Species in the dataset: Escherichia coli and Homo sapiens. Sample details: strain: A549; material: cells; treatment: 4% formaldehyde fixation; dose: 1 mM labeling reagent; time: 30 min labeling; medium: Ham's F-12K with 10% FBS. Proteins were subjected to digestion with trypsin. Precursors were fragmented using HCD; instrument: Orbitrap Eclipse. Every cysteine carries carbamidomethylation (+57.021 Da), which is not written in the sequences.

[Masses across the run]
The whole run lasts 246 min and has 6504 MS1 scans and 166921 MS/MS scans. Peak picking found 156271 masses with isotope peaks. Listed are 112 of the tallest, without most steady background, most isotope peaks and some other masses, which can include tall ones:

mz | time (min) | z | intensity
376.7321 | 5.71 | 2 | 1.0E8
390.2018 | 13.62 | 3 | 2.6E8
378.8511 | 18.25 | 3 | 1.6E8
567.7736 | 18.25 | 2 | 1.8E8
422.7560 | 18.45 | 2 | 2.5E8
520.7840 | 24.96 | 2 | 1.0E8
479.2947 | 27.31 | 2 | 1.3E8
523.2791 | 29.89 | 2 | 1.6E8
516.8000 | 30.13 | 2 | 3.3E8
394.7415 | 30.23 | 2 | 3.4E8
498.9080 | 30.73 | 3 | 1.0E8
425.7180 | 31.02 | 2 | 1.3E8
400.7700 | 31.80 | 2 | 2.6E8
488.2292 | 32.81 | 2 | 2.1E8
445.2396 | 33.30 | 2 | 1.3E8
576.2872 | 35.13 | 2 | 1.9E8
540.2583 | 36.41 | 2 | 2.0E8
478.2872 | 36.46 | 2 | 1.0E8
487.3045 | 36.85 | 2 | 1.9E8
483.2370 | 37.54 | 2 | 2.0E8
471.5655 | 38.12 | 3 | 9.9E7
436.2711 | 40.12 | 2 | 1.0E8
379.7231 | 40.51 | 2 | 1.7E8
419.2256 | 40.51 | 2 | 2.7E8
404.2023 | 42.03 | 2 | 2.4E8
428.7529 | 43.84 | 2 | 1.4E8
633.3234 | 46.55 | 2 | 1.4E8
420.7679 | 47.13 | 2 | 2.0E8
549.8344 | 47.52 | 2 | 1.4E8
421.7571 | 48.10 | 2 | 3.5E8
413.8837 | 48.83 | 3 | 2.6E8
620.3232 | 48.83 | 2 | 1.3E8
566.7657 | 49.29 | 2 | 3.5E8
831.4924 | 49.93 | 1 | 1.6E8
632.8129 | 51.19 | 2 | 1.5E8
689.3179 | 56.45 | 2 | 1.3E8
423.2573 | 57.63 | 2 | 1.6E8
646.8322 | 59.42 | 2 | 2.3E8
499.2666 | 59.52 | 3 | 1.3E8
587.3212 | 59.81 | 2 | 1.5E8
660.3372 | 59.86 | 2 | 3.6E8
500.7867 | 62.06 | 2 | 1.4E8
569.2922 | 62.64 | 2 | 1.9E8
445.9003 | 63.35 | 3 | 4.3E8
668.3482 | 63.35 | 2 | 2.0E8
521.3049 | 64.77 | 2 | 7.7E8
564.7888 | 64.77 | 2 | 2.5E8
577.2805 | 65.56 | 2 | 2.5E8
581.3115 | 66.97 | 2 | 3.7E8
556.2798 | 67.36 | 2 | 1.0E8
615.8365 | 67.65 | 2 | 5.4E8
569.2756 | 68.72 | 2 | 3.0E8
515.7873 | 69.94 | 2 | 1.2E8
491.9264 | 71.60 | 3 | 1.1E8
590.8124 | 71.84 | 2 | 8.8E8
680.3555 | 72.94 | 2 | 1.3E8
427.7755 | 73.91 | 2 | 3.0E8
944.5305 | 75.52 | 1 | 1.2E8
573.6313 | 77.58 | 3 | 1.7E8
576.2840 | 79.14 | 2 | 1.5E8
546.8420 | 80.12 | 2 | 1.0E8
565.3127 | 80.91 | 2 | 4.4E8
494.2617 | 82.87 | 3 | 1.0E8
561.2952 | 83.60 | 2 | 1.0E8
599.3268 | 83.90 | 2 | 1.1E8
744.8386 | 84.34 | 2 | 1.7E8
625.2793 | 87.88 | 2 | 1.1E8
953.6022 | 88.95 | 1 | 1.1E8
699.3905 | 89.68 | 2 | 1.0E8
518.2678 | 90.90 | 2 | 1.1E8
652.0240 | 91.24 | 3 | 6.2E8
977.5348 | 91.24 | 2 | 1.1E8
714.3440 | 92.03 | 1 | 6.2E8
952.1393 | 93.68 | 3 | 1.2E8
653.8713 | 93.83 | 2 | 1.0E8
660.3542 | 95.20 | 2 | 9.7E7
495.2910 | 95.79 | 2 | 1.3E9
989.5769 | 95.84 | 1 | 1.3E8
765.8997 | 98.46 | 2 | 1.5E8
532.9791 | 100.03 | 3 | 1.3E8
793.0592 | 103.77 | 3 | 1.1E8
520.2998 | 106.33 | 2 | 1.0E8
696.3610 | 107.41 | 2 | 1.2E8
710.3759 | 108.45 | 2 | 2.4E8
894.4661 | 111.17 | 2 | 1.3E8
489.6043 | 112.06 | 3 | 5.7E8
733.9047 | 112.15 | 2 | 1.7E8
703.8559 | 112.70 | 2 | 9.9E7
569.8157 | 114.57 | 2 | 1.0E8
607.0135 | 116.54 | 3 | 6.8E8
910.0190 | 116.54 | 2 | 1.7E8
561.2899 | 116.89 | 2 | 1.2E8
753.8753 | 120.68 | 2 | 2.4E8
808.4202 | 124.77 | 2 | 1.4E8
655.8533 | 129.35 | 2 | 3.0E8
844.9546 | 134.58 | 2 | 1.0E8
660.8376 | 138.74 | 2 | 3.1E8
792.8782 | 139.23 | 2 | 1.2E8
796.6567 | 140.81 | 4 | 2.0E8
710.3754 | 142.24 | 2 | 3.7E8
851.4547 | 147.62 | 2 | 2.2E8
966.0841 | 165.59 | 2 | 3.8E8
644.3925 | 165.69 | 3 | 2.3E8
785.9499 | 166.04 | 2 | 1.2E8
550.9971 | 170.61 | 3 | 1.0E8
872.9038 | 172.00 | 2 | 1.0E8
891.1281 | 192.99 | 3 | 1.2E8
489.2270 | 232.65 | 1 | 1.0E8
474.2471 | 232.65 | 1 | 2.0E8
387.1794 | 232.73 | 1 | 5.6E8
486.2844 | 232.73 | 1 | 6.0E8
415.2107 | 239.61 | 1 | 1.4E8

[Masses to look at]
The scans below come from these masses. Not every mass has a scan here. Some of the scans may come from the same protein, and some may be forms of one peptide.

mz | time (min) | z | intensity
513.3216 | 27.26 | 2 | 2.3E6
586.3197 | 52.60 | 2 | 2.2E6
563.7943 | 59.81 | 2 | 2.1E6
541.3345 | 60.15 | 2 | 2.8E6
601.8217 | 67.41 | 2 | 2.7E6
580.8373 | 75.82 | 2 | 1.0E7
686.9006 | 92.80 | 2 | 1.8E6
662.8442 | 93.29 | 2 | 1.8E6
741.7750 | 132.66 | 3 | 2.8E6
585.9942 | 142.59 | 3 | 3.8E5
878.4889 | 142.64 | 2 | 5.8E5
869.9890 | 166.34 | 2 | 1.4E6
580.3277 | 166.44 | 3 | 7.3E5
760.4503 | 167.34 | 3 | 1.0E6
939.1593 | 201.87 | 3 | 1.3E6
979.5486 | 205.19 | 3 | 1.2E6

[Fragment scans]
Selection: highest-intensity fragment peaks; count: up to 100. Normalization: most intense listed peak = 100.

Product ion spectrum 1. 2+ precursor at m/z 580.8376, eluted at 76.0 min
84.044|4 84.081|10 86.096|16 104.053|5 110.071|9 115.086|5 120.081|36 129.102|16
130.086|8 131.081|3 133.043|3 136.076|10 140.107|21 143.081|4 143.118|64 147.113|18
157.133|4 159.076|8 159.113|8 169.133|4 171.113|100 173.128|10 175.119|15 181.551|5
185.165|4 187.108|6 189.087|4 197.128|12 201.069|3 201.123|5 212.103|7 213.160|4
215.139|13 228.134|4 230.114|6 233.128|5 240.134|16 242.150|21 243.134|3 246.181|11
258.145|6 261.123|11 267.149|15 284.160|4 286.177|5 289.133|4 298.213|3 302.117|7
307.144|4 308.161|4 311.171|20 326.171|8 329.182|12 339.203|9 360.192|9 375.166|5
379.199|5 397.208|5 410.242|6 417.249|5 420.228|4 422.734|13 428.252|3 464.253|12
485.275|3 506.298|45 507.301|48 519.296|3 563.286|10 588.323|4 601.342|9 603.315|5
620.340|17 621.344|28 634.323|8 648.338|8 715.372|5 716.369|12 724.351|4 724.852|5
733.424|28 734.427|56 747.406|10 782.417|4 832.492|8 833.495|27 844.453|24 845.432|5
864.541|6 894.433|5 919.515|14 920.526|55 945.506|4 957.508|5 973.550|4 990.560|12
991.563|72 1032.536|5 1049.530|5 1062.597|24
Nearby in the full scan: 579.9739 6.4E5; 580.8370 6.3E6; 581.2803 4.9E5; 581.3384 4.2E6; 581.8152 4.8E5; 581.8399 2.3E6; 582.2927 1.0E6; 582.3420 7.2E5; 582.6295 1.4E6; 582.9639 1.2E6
Leading candidate: VAASVLNPYVK, probability 0.99
From: ATP synthase peripheral stalk subunit OSCP, mitochondrial (ATP5PO, P48047)
Peak identities: 84.081 is immonium K-NH3; 86.096 is immonium L/I; 129.102 is y1-H2O; 130.086 is y1-NH3; 136.076 is immonium Y; 143.118 is a2; 147.113 is y1; 171.113 is b2; 212.103 is int AAS-H2O; 230.114 is int AAS; 240.134 is int ASV-H2O; 242.150 is b3; 246.181 is y2; 258.145 is int ASV; 311.171 is b4-H2O; 329.182 is b4; 360.192 is int PYV; 375.166 is int NPY; 410.242 is b5-H2O; 428.252 is b5; 506.298 is y4; 603.315 is y5-NH3; 620.340 is y5; 733.424 is y6; 832.492 is y7; 990.560 is y9

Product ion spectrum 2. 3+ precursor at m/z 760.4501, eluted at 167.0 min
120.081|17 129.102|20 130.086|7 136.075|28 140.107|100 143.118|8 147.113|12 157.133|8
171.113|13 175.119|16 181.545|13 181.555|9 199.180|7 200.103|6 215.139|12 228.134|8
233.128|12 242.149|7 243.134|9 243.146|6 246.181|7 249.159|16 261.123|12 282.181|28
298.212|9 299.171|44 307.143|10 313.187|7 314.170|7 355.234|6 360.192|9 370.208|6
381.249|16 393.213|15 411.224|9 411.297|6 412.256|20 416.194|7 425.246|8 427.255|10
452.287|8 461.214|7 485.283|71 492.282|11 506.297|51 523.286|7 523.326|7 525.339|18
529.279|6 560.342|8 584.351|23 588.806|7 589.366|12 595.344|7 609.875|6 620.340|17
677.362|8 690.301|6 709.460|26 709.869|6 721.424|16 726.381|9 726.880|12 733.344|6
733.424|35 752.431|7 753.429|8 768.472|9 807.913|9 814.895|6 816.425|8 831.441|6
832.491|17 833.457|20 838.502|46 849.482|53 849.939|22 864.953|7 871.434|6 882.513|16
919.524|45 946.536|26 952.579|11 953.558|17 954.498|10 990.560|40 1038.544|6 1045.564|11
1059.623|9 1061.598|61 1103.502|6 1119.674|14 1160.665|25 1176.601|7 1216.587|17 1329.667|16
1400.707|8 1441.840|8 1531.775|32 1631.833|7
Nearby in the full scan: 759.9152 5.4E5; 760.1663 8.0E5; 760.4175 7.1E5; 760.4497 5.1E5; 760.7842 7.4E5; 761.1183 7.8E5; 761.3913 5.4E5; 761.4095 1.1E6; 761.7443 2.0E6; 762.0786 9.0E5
Compared with scan 1, this peptide measures about 1118.67 Da heavier. Shared peaks include scan 1's b2, y1, y2, y4, y5, y6, y7 and y9.
Leading candidate: VAQILK(+56.03)EPK(+56.03)VAASVLNPYVK, probability 0.90
From: ATP synthase peripheral stalk subunit OSCP, mitochondrial (ATP5PO, P48047)
Peak identities: 129.102 is y1-H2O; 130.086 is y1-NH3; 136.075 is immonium Y; 143.118 is a2; 147.113 is y1; 171.113 is b2; 242.149 is int VAA; 246.181 is y2; 299.171 is b3; 313.187 is int AQI; 355.234 is b6++; 360.192 is int PYV; 381.249 is int PK(+56.03)V; 393.213 is int K(+56.03)EP-H2O; 411.224 is int K(+56.03)EP; 411.297 is int ILK(+56.03); 412.256 is b4; 427.255 is int LK(+56.03)E; 452.287 is int PK(+56.03)VA; 506.297 is y4; 523.326 is int PK(+56.03)VAA; 525.339 is b5; 560.342 is b9++; 595.344 is int K(+56.03)EPK(+56.03); 609.875 is b10++; 620.340 is y5; 709.460 is b6; 721.424 is y13++; 733.424 is y6; 832.491 is y7; 838.502 is b7; 919.524 is y8; 990.560 is y9; 1061.598 is y10; 1119.674 is b9; 1160.665 is y11; 1441.840 is y13

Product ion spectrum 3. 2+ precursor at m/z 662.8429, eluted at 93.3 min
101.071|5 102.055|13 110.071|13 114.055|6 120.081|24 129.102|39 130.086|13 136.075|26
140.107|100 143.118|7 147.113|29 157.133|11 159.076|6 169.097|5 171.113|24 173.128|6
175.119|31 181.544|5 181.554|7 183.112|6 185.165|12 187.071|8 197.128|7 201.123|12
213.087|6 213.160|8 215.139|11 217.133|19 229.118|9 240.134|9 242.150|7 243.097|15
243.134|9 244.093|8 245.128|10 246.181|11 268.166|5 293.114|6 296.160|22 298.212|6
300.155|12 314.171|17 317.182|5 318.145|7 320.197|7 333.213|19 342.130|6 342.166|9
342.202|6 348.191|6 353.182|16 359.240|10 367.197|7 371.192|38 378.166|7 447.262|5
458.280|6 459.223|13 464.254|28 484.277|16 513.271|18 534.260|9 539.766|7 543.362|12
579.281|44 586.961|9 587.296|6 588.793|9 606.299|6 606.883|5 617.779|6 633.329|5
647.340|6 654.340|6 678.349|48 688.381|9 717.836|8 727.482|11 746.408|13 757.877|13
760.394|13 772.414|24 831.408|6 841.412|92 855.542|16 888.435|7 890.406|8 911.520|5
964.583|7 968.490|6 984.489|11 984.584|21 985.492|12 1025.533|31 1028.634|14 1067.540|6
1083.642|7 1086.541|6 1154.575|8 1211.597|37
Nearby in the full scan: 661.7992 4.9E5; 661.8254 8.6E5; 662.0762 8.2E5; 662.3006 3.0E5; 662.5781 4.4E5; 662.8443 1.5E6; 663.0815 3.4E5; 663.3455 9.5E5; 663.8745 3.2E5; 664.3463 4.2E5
Leading candidate: IGEK(+56.03)YVDMSVK, probability 0.90
From: ATP synthase peripheral stalk subunit OSCP, mitochondrial (ATP5PO, P48047)
Peak identities: 102.055 is immonium E; 129.102 is y1-H2O; 130.086 is y1-NH3; 136.075 is immonium Y; 143.118 is a2; 147.113 is y1; 171.113 is b2; 246.181 is y2; 300.155 is b3; 333.213 is y3; 353.182 is int GEK(+56.03)-H2O; 371.192 is int GEK(+56.03); 378.166 is int YVD; 447.262 is int K(+56.03)YV; 464.254 is y4; 484.277 is b4; 513.271 is y8++; 579.281 is y5; 606.299 is y10++; 647.340 is b5; 678.349 is y6; 746.408 is b6; 841.412 is y7; 1025.533 is y8; 1154.575 is y9; 1211.597 is y10

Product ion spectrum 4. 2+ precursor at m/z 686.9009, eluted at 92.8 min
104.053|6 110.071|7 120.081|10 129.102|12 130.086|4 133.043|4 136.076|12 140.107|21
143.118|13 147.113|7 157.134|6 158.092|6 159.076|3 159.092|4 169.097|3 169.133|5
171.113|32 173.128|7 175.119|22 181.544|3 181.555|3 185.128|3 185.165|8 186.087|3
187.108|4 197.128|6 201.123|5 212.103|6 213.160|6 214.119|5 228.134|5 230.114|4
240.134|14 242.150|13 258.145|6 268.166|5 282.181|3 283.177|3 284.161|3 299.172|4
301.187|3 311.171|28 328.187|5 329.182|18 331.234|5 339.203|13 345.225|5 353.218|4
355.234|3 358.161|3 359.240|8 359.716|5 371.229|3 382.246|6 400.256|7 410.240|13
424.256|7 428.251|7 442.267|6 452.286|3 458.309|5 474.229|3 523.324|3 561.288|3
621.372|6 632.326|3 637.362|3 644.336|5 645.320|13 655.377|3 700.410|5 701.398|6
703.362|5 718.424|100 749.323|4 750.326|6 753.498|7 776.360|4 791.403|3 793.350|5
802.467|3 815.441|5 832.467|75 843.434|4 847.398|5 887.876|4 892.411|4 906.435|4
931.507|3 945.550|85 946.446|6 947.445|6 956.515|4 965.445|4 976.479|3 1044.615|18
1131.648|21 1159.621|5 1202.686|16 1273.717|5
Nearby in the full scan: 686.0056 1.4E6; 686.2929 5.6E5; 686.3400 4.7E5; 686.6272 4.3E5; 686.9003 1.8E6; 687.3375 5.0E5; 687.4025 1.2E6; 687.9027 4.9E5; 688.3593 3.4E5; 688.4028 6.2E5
Against scan 1, this peptide measures about 212.13 Da heavier. The peaks in common include scan 1's b2, b3, b4 and b5. Shifted by that mass: scan 1's y1 to 359.240 (y2 here), y2 to 458.309 (y3 here), y4 to 718.424 (y5 here), y5 to 832.467 (y6 here), y6 to 945.550 (y7 here).
Leading candidate: VAASVLNPYVK(+56.03)R, probability 0.90
From: ATP synthase peripheral stalk subunit OSCP, mitochondrial (ATP5PO, P48047)
Peak identities: 136.076 is immonium Y; 143.118 is a2; 158.092 is y1-NH3; 159.076 is int AS; 169.097 is int SV-H2O; 171.113 is b2; 175.119 is y1; 185.165 is int VL-CO; 187.108 is int SV; 212.103 is int NP; 213.160 is int VL; 228.134 is int LN; 230.114 is int AAS; 240.134 is int ASV-H2O; 242.150 is b3; 258.145 is int ASV; 301.187 is a4; 311.171 is b4-H2O; 329.182 is b4; 359.240 is y2; 371.229 is int ASVL; 400.256 is a5; 410.240 is b5-H2O; 424.256 is int VLNP; 428.251 is b5; 458.309 is y3; 523.324 is b6-H2O; 621.372 is y4; 637.362 is y11++; 655.377 is b7; 701.398 is y5-NH3; 718.424 is y5; 815.441 is y6-NH3; 832.467 is y6; 945.550 is y7; 1044.615 is y8; 1131.648 is y9; 1202.686 is y10; 1273.717 is y11

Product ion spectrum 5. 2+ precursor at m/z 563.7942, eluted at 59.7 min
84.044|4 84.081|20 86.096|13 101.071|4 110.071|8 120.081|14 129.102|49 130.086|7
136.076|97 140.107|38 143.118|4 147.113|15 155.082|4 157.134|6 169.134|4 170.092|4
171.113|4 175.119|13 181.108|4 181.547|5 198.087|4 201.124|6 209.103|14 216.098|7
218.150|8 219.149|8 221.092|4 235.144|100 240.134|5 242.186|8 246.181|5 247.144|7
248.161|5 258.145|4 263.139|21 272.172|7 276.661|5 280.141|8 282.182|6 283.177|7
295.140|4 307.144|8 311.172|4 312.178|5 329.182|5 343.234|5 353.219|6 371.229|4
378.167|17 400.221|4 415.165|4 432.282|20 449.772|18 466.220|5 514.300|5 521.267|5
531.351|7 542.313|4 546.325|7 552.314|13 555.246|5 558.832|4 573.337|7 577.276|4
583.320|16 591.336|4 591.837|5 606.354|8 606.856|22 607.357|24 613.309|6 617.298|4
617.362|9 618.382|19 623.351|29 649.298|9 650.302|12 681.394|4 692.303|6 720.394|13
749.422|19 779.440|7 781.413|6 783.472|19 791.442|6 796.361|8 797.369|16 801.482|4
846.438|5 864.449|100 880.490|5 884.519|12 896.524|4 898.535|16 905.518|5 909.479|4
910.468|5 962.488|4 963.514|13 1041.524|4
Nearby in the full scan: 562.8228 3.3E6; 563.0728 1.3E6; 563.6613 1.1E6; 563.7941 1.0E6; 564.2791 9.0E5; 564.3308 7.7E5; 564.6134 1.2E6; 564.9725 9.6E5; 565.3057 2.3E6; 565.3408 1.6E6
Leading candidate: YVDMSVK(+56.03)TK, probability 0.90
From: ATP synthase peripheral stalk subunit OSCP, mitochondrial (ATP5PO, P48047)
Peak identities: 84.081 is immonium K-NH3; 129.102 is y1-H2O; 130.086 is y1-NH3; 136.076 is immonium Y; 147.113 is y1; 235.144 is a2; 248.161 is y2; 263.139 is b2; 353.219 is int SVK(+56.03)-H2O; 371.229 is int SVK(+56.03); 378.167 is b3; 432.282 is y3; 531.351 is y4; 618.382 is y5; 749.422 is y6; 846.438 is y7-H2O; 864.449 is y7; 963.514 is y8

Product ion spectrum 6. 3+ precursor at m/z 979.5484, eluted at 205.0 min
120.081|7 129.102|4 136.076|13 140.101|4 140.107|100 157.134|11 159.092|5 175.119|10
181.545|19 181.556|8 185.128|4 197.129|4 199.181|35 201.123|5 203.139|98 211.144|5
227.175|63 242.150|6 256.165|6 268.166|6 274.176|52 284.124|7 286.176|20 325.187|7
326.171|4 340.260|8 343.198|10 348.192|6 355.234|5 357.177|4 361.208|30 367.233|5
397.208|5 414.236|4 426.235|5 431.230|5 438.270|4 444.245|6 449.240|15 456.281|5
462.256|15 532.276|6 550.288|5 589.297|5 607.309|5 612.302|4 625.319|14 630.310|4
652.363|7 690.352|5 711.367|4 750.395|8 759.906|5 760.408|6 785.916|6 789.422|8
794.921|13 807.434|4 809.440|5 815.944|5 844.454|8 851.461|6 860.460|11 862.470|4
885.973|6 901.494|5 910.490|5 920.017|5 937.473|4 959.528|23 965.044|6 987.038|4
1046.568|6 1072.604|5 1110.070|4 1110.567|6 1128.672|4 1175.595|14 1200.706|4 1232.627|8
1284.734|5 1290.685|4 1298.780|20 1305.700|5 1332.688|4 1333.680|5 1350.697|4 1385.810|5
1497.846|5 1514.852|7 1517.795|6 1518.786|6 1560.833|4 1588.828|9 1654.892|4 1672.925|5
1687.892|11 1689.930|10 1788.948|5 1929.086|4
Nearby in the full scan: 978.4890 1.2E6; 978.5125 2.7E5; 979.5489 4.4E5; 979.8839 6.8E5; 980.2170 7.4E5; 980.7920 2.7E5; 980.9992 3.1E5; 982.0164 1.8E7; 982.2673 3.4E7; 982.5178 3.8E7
Leading candidate: HLAPPQSLPVCALVLCVPGIPRARASR isolated at M+1, probability 0.40; alternatively ILLYSLNLQFKGIQVTATTPSM(+15.99)RAVR, probability 0.05; alternatively other, probability 0.55
Different peptides fit this precursor.
Peak identities (top candidate): 175.119 is y1; 462.256 is b9-H2O++; 844.454 is b8; 1046.568 is y19++

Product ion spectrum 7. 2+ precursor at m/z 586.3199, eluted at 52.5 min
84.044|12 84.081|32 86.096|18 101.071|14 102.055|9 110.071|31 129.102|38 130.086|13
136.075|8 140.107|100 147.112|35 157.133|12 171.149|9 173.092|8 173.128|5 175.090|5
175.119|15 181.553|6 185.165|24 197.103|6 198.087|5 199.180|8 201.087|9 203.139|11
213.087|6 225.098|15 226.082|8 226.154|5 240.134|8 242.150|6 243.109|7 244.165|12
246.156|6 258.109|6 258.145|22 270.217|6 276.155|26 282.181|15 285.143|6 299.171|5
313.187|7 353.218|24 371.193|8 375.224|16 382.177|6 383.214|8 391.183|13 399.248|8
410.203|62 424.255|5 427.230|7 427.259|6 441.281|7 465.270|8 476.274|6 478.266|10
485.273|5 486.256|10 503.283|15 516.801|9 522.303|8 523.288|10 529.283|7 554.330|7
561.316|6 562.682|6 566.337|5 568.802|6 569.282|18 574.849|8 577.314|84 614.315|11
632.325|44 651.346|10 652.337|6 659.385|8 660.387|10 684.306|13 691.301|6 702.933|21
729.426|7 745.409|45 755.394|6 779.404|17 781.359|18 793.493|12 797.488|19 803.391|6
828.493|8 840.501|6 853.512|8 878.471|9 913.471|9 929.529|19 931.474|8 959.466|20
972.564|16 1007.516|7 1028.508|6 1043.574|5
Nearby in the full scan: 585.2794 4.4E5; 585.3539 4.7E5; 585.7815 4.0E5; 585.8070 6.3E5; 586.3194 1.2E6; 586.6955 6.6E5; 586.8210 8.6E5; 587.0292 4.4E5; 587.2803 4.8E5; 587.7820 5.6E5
Leading candidate: QNK(+56.03)LEQVEK, probability 0.90
From: ATP synthase peripheral stalk subunit OSCP, mitochondrial (ATP5PO, P48047)
Peak identities: 84.044 is immonium E-H2O; 84.081 is immonium K-NH3; 86.096 is immonium L/I; 101.071 is a1; 102.055 is immonium E; 129.102 is y1-H2O; 130.086 is y1-NH3; 147.112 is y1; 225.098 is b2-H2O; 226.082 is b2-NH3; 243.109 is b2; 258.109 is int EQ; 258.145 is y2-H2O; 276.155 is y2; 299.171 is int NK(+56.03); 371.193 is int LEQ; 375.224 is y3; 410.203 is b3-NH3; 427.230 is b3; 465.270 is y7++; 485.273 is y4-H2O; 486.256 is y4-NH3; 503.283 is y4; 522.303 is b4-H2O; 523.288 is b4-NH3; 577.314 is prec-H2O++; 614.315 is y5-H2O; 632.325 is y5; 651.346 is b5-H2O; 652.337 is b5-NH3; 745.409 is y6; 779.404 is b6-H2O; 878.471 is b7-H2O; 929.529 is y7; 1007.516 is b8-H2O; 1043.574 is y8

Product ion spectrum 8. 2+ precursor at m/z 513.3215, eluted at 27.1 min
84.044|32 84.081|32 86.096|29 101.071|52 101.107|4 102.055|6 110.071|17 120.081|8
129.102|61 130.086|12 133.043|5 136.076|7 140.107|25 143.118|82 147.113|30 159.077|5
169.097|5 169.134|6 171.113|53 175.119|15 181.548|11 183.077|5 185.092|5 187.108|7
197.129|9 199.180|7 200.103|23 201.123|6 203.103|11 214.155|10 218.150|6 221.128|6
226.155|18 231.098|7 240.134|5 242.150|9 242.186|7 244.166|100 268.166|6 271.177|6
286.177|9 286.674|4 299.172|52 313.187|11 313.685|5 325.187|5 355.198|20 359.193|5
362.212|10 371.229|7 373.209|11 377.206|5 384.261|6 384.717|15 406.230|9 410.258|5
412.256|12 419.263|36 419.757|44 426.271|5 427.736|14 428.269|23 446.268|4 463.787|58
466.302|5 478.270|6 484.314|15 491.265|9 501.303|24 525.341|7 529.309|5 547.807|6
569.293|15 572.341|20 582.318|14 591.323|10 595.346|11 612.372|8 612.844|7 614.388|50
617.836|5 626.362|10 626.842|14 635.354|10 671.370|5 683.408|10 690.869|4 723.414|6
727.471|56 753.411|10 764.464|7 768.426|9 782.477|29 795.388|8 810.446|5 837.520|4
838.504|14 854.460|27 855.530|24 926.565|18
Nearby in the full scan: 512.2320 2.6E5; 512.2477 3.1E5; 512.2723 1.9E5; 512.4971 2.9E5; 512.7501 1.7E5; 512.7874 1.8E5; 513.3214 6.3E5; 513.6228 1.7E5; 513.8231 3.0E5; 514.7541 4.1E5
Relative to scan 2, this peptide measures about 1253.70 Da lighter. Recurring here: that scan's b2, b3, b4, b5 and y1.
Leading candidate: VAQILKEPK, probability 0.99
From: ATP synthase peripheral stalk subunit OSCP, mitochondrial (ATP5PO, P48047)
Peak identities: 84.044 is immonium E-H2O; 84.081 is immonium K-NH3; 86.096 is immonium L/I; 101.071 is immonium Q; 101.107 is immonium K; 102.055 is immonium E; 129.102 is y1-H2O; 130.086 is y1-NH3; 143.118 is a2; 147.113 is y1; 171.113 is b2; 200.103 is int AQ; 226.155 is y2-H2O; 242.150 is y4-H2O++; 242.186 is int LK; 244.166 is y2; 271.177 is a3; 299.172 is b3; 313.187 is int AQI; 355.198 is y3-H2O; 371.229 is int LKE; 373.209 is y3; 384.261 is a4; 412.256 is b4; 419.263 is y7-H2O++; 419.757 is y7-NH3++; 426.271 is int AQIL; 428.269 is y7++; 463.787 is y8++; 484.314 is int ILKE; 501.303 is y4; 525.341 is b5; 614.388 is y5; 727.471 is y6; 764.464 is b7-H2O; 782.477 is b7; 837.520 is y7-H2O; 838.504 is y7-NH3; 855.530 is y7; 926.565 is y8

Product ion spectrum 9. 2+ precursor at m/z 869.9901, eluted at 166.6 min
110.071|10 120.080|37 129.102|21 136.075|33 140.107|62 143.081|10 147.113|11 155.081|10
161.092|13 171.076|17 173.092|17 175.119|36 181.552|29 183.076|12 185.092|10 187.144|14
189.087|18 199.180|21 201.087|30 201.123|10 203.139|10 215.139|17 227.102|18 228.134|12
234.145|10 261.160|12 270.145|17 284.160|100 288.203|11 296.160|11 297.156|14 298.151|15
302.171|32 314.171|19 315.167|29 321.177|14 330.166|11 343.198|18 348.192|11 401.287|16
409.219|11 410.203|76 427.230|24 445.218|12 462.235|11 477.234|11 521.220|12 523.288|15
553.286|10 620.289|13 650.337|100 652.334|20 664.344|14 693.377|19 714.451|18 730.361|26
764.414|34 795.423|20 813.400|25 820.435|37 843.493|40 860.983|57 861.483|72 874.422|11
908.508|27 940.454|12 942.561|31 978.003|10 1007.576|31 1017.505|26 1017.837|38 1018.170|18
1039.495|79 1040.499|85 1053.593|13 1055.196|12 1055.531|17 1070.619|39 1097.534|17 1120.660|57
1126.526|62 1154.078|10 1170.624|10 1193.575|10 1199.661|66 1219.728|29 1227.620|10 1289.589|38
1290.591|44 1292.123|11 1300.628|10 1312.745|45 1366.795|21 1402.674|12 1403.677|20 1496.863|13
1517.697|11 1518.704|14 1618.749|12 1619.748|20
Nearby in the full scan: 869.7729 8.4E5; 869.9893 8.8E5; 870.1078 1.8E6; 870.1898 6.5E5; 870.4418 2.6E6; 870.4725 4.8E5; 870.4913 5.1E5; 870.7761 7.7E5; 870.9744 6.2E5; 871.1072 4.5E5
Relative to scan 7, this peptide measures about 567.34 Da heavier. Recurring here: that scan's b3. Shifted by that mass: scan 7's y1 to 714.451 (y5 here), y2 to 843.493 (y6 here), y3 to 942.561 (y7 here), y4 to 1070.619 (y8 here), y5 to 1199.661 (y9 here).
Leading candidate: QNK(+56.03)LEQVEK(+56.03)ELLR, probability 0.90
From: ATP synthase peripheral stalk subunit OSCP, mitochondrial (ATP5PO, P48047)
Peak identities: 175.119 is y1; 288.203 is y2; 401.287 is y3; 409.219 is b3-H2O; 410.203 is b3-NH3; 427.230 is b3; 523.288 is b4-NH3; 652.334 is b5-NH3; 714.451 is y5; 843.493 is y6; 860.983 is prec-H2O++; 861.483 is prec-H2O++ 13C; 942.561 is y7; 1053.593 is y8-NH3; 1070.619 is y8; 1199.661 is y9; 1312.745 is y10; 1496.863 is y11

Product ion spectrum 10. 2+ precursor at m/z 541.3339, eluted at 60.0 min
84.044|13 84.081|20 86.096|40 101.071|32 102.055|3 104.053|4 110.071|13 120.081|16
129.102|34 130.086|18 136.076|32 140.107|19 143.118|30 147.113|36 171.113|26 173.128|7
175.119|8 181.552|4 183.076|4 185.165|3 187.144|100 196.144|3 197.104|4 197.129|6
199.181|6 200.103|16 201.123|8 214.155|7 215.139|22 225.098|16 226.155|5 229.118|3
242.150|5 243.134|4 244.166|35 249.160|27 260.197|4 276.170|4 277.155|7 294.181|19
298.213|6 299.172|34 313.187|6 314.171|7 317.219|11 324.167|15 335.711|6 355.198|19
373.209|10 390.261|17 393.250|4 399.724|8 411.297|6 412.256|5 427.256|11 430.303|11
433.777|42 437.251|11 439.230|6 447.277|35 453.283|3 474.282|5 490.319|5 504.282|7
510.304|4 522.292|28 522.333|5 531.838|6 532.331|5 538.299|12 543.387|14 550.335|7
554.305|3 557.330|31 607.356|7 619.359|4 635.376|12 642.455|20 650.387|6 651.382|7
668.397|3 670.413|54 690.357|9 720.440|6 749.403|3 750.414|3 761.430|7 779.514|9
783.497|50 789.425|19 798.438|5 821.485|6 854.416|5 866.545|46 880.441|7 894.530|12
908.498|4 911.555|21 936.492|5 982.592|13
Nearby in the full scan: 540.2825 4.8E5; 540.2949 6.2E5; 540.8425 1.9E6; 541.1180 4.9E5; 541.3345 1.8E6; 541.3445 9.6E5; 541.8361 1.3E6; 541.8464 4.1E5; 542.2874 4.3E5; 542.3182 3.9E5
Against scan 8, this peptide measures about 56.02 Da heavier. Shared peaks include scan 8's b2, b3, b4, y1, y2 and y3. Moved by the same mass: scan 8's y4 to 557.330, y5 to 670.413, y6 to 783.497, y7 to 911.555, y8 to 982.592.
Leading candidate: VAQILK(+56.03)EPK, probability 0.90
From: ATP synthase peripheral stalk subunit OSCP, mitochondrial (ATP5PO, P48047)
Peak identities: 84.044 is immonium E-H2O; 84.081 is immonium K-NH3; 86.096 is immonium L/I; 101.071 is immonium Q; 102.055 is immonium E; 129.102 is y1-H2O; 130.086 is y1-NH3; 143.118 is a2; 147.113 is y1; 171.113 is b2; 226.155 is y2-H2O; 244.166 is y2; 299.172 is b3; 313.187 is int AQI; 335.711 is y5++; 355.198 is y3-H2O; 373.209 is y3; 411.297 is int ILK(+56.03); 412.256 is b4; 427.256 is int LK(+56.03)E; 447.277 is y7-H2O++; 532.331 is prec-H2O++; 557.330 is y4; 670.413 is y5; 783.497 is y6; 894.530 is y7-NH3; 911.555 is y7; 982.592 is y8

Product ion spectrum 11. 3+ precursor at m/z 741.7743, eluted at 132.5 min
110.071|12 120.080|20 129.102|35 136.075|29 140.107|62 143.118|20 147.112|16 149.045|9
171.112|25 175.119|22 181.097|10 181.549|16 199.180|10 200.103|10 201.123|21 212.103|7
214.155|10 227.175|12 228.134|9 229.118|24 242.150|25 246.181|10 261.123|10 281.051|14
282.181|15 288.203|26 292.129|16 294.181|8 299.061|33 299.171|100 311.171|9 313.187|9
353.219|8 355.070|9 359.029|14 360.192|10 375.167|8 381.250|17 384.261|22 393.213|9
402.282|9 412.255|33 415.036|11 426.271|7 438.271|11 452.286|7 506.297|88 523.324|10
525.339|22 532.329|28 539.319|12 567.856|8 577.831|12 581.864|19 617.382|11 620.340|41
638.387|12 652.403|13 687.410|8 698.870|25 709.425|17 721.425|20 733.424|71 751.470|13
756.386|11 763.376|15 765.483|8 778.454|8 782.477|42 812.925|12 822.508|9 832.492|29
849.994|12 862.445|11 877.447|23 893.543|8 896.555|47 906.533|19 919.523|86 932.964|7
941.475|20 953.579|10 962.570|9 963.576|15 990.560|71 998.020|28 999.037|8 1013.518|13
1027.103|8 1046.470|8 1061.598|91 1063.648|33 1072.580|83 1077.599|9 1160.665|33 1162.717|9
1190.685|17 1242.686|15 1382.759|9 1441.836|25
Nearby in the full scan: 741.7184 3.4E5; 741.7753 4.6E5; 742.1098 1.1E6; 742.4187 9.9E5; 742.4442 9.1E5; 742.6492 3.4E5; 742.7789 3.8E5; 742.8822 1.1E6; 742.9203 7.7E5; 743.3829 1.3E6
Relative to scan 2, the neutral mass is about 56.03 Da lighter. Recurring here: scan 2's y6, y7, y8, y9, y10, y11, y13 and y13++. Moved by the same mass, divided by the ion's charge: scan 2's b7 to 782.477, b9 to 1063.648, b9++ to 532.329, b10++ to 581.864.
Leading candidate: VAQILKEPK(+56.03)VAASVLNPYVK, probability 0.90
From: ATP synthase peripheral stalk subunit OSCP, mitochondrial (ATP5PO, P48047)
Peak identities: 129.102 is y1-H2O; 136.075 is immonium Y; 143.118 is a2; 147.112 is y1; 171.112 is b2; 199.180 is int IL-CO; 200.103 is int AQ; 212.103 is int NP; 214.155 is int QI-CO; 227.175 is int IL; 228.134 is int LN; 242.150 is int QI; 246.181 is y2; 261.123 is int PY; 282.181 is int PK(+56.03); 299.171 is b3; 313.187 is int AQI; 360.192 is int PYV; 375.167 is int NPY; 381.250 is int PK(+56.03)V; 384.261 is a4; 412.255 is b4; 426.271 is int AQIL; 452.286 is int PK(+56.03)VA; 506.297 is y4; 523.324 is b9-H2O++; 525.339 is b5; 532.329 is b9++; 539.319 is int KEPK(+56.03); 581.864 is b10++; 617.382 is b11++; 620.340 is y5; 687.410 is b13-H2O++; 721.425 is y13++; 733.424 is y6; 782.477 is b7; 832.492 is y7; 849.994 is y15++; 906.533 is y16++; 919.523 is y8; 990.560 is y9; 1027.103 is y18++; 1061.598 is y10; 1063.648 is b9; 1160.665 is y11; 1162.717 is b10; 1441.836 is y13

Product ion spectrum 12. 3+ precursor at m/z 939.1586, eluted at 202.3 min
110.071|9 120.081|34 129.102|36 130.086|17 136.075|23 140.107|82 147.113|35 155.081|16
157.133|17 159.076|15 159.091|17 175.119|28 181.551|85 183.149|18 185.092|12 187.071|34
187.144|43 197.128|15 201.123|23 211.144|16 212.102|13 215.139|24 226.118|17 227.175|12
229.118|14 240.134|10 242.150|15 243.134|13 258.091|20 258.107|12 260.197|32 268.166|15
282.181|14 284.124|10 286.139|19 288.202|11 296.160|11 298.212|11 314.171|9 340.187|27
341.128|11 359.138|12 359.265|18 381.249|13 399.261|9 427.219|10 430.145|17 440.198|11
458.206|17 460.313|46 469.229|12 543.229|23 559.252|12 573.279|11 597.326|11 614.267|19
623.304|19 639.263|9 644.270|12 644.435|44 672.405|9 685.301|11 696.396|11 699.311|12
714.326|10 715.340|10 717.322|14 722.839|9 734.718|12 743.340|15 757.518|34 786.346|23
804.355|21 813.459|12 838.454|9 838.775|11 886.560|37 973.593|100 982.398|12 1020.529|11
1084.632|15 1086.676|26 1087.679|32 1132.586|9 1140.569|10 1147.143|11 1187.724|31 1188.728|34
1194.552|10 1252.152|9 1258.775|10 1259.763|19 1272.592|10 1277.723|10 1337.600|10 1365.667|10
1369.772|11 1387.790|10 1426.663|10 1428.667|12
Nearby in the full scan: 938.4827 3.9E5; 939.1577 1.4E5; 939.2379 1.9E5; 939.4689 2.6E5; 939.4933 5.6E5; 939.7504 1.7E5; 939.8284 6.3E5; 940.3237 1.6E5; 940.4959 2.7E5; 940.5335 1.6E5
Leading candidate: GEVPCTVTSASPLEEATLSELK(+56.03)TVLK, probability 0.90
From: ATP synthase peripheral stalk subunit OSCP, mitochondrial (ATP5PO, P48047)
Peak identities: 129.102 is y1-H2O; 130.086 is y1-NH3; 147.113 is y1; 159.076 is a2; 187.071 is b2; 260.197 is y2; 286.139 is b3; 340.187 is int PLE; 341.128 is int PCT-H2O; 359.138 is int PCT; 359.265 is y3; 381.249 is int LK(+56.03)T-H2O; 399.261 is int LK(+56.03)T; 427.219 is int SPLE; 458.206 is int VPCT; 460.313 is y4; 469.229 is int PLEE; 559.252 is int PCTVT; 644.270 is b6; 644.435 is y5; 715.340 is a7; 743.340 is b7; 757.518 is y6; 886.560 is y7; 973.593 is y8; 1086.676 is y9; 1087.679 is y9 13C; 1187.724 is y10; 1188.728 is y10 13C; 1428.667 is b14

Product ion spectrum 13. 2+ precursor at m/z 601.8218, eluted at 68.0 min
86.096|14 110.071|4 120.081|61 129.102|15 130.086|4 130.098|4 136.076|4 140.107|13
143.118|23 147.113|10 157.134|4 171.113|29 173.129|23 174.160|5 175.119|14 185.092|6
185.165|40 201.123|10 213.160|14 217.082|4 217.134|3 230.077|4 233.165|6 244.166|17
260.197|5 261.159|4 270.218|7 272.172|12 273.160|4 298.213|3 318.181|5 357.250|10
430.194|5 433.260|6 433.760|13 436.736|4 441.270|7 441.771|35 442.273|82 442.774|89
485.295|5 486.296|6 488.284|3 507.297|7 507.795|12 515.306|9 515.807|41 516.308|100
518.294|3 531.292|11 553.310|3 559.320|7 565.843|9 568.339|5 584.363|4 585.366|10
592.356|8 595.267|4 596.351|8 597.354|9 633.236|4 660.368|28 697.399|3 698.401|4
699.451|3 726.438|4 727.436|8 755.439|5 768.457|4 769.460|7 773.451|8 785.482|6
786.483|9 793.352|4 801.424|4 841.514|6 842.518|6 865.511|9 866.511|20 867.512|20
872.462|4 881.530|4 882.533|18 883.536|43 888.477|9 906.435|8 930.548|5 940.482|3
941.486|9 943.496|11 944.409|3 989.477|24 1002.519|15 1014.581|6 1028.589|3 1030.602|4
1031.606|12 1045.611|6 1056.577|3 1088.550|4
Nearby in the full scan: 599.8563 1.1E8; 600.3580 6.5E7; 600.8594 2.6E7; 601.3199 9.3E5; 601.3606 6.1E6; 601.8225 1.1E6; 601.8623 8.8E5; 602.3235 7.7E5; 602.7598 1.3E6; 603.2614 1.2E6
Leading candidate: SLNDITAK(+56.03)ER, probability 0.40; alternatively other, probability 0.60
From: ATP synthase peripheral stalk subunit OSCP, mitochondrial (ATP5PO, P48047), if the peptide is right
Peak identities: 86.096 is immonium L/I; 173.129 is a2; 175.119 is y1; 201.123 is b2; 430.194 is b4; 488.284 is y3; 559.320 is y4; 660.368 is y5; 755.439 is y6-H2O; 773.451 is y6; 888.477 is y7; 1002.519 is y8

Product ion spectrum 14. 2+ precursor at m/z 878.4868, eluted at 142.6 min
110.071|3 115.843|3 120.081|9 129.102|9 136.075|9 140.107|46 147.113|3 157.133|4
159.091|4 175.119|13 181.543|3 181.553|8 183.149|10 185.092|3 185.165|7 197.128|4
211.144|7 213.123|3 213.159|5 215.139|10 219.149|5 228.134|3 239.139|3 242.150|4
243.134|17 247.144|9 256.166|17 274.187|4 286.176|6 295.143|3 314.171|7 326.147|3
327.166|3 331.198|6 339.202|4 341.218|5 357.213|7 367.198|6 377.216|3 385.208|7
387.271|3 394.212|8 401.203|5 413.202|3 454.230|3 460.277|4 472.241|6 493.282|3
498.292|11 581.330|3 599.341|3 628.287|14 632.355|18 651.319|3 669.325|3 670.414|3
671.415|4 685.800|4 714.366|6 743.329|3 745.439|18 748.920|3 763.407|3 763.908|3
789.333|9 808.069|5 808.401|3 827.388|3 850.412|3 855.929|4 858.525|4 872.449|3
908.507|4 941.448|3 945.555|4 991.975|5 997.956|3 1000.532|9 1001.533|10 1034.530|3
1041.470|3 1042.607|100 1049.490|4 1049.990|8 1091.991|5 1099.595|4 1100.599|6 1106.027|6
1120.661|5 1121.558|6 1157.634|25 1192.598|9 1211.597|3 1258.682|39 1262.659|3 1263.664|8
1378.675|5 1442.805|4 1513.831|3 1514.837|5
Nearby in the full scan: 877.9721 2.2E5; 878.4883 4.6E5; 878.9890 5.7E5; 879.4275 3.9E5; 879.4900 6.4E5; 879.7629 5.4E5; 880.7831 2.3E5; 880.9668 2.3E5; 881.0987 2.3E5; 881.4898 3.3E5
Leading candidate: LEAK(+56.03)TDPSILGGMIVR, probability 0.90
From: ATP synthase peripheral stalk subunit OSCP, mitochondrial (ATP5PO, P48047)
Peak identities: 175.119 is y1; 185.092 is int PS; 185.165 is int IV-CO; 213.159 is int IV; 215.139 is a2; 228.134 is int LGG; 243.134 is b2; 256.166 is int AK(+56.03); 274.187 is y2; 286.176 is a3; 314.171 is b3; 339.202 is int AK(+56.03)T-H2O; 341.218 is int ILGG; 357.213 is int AK(+56.03)T; 367.198 is int EAK(+56.03)-H2O; 385.208 is int EAK(+56.03); 387.271 is y3; 401.203 is int K(+56.03)TD; 413.202 is int DPSI; 472.241 is int AK(+56.03)TD; 498.292 is b4; 581.330 is b5-H2O; 599.341 is b5; 632.355 is y6; 714.366 is b6; 745.439 is y7; 858.525 is y8; 945.555 is y9; 1042.607 is y10; 1157.634 is y11; 1258.682 is y12; 1442.805 is y13; 1513.831 is y14; 1514.837 is y14 13C

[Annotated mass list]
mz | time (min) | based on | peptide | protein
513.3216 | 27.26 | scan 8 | VAQILKEPK | ATP5PO
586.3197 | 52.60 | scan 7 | QNK(+56.03)LEQVEK | ATP5PO
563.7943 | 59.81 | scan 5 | YVDMSVK(+56.03)TK | ATP5PO
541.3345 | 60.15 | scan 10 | VAQILK(+56.03)EPK | ATP5PO
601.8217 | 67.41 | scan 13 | SLNDITAK(+56.03)ER (only a guess) | ATP5PO, if the peptide is right
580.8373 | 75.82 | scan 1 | VAASVLNPYVK | ATP5PO
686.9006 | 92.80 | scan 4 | VAASVLNPYVK(+56.03)R | ATP5PO
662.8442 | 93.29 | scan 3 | IGEK(+56.03)YVDMSVK | ATP5PO
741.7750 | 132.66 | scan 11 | VAQILKEPK(+56.03)VAASVLNPYVK | ATP5PO
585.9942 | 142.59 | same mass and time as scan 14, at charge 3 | LEAK(+56.03)TDPSILGGMIVR | ATP5PO
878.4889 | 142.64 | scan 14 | LEAK(+56.03)TDPSILGGMIVR | ATP5PO
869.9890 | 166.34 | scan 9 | QNK(+56.03)LEQVEK(+56.03)ELLR | ATP5PO
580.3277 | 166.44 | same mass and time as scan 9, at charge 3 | QNK(+56.03)LEQVEK(+56.03)ELLR | ATP5PO
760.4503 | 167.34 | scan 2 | VAQILK(+56.03)EPK(+56.03)VAASVLNPYVK | ATP5PO
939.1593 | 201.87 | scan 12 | GEVPCTVTSASPLEEATLSELK(+56.03)TVLK | ATP5PO
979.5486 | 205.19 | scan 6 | HLAPPQSLPVCALVLCVPGIPRARASR isolated at M+1 (only a guess) | -

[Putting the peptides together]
- Scans 1, 2, 3, 4, 5, 7, 8, 9, 10, 11, 12 and 14: 10 peptides of ATP synthase peripheral stalk subunit OSCP, mitochondrial (ATP5PO, P48047). These scans cover residues 52-85, 137-162 and 173-201 of its 213 residues. Scan 13 may belong here too.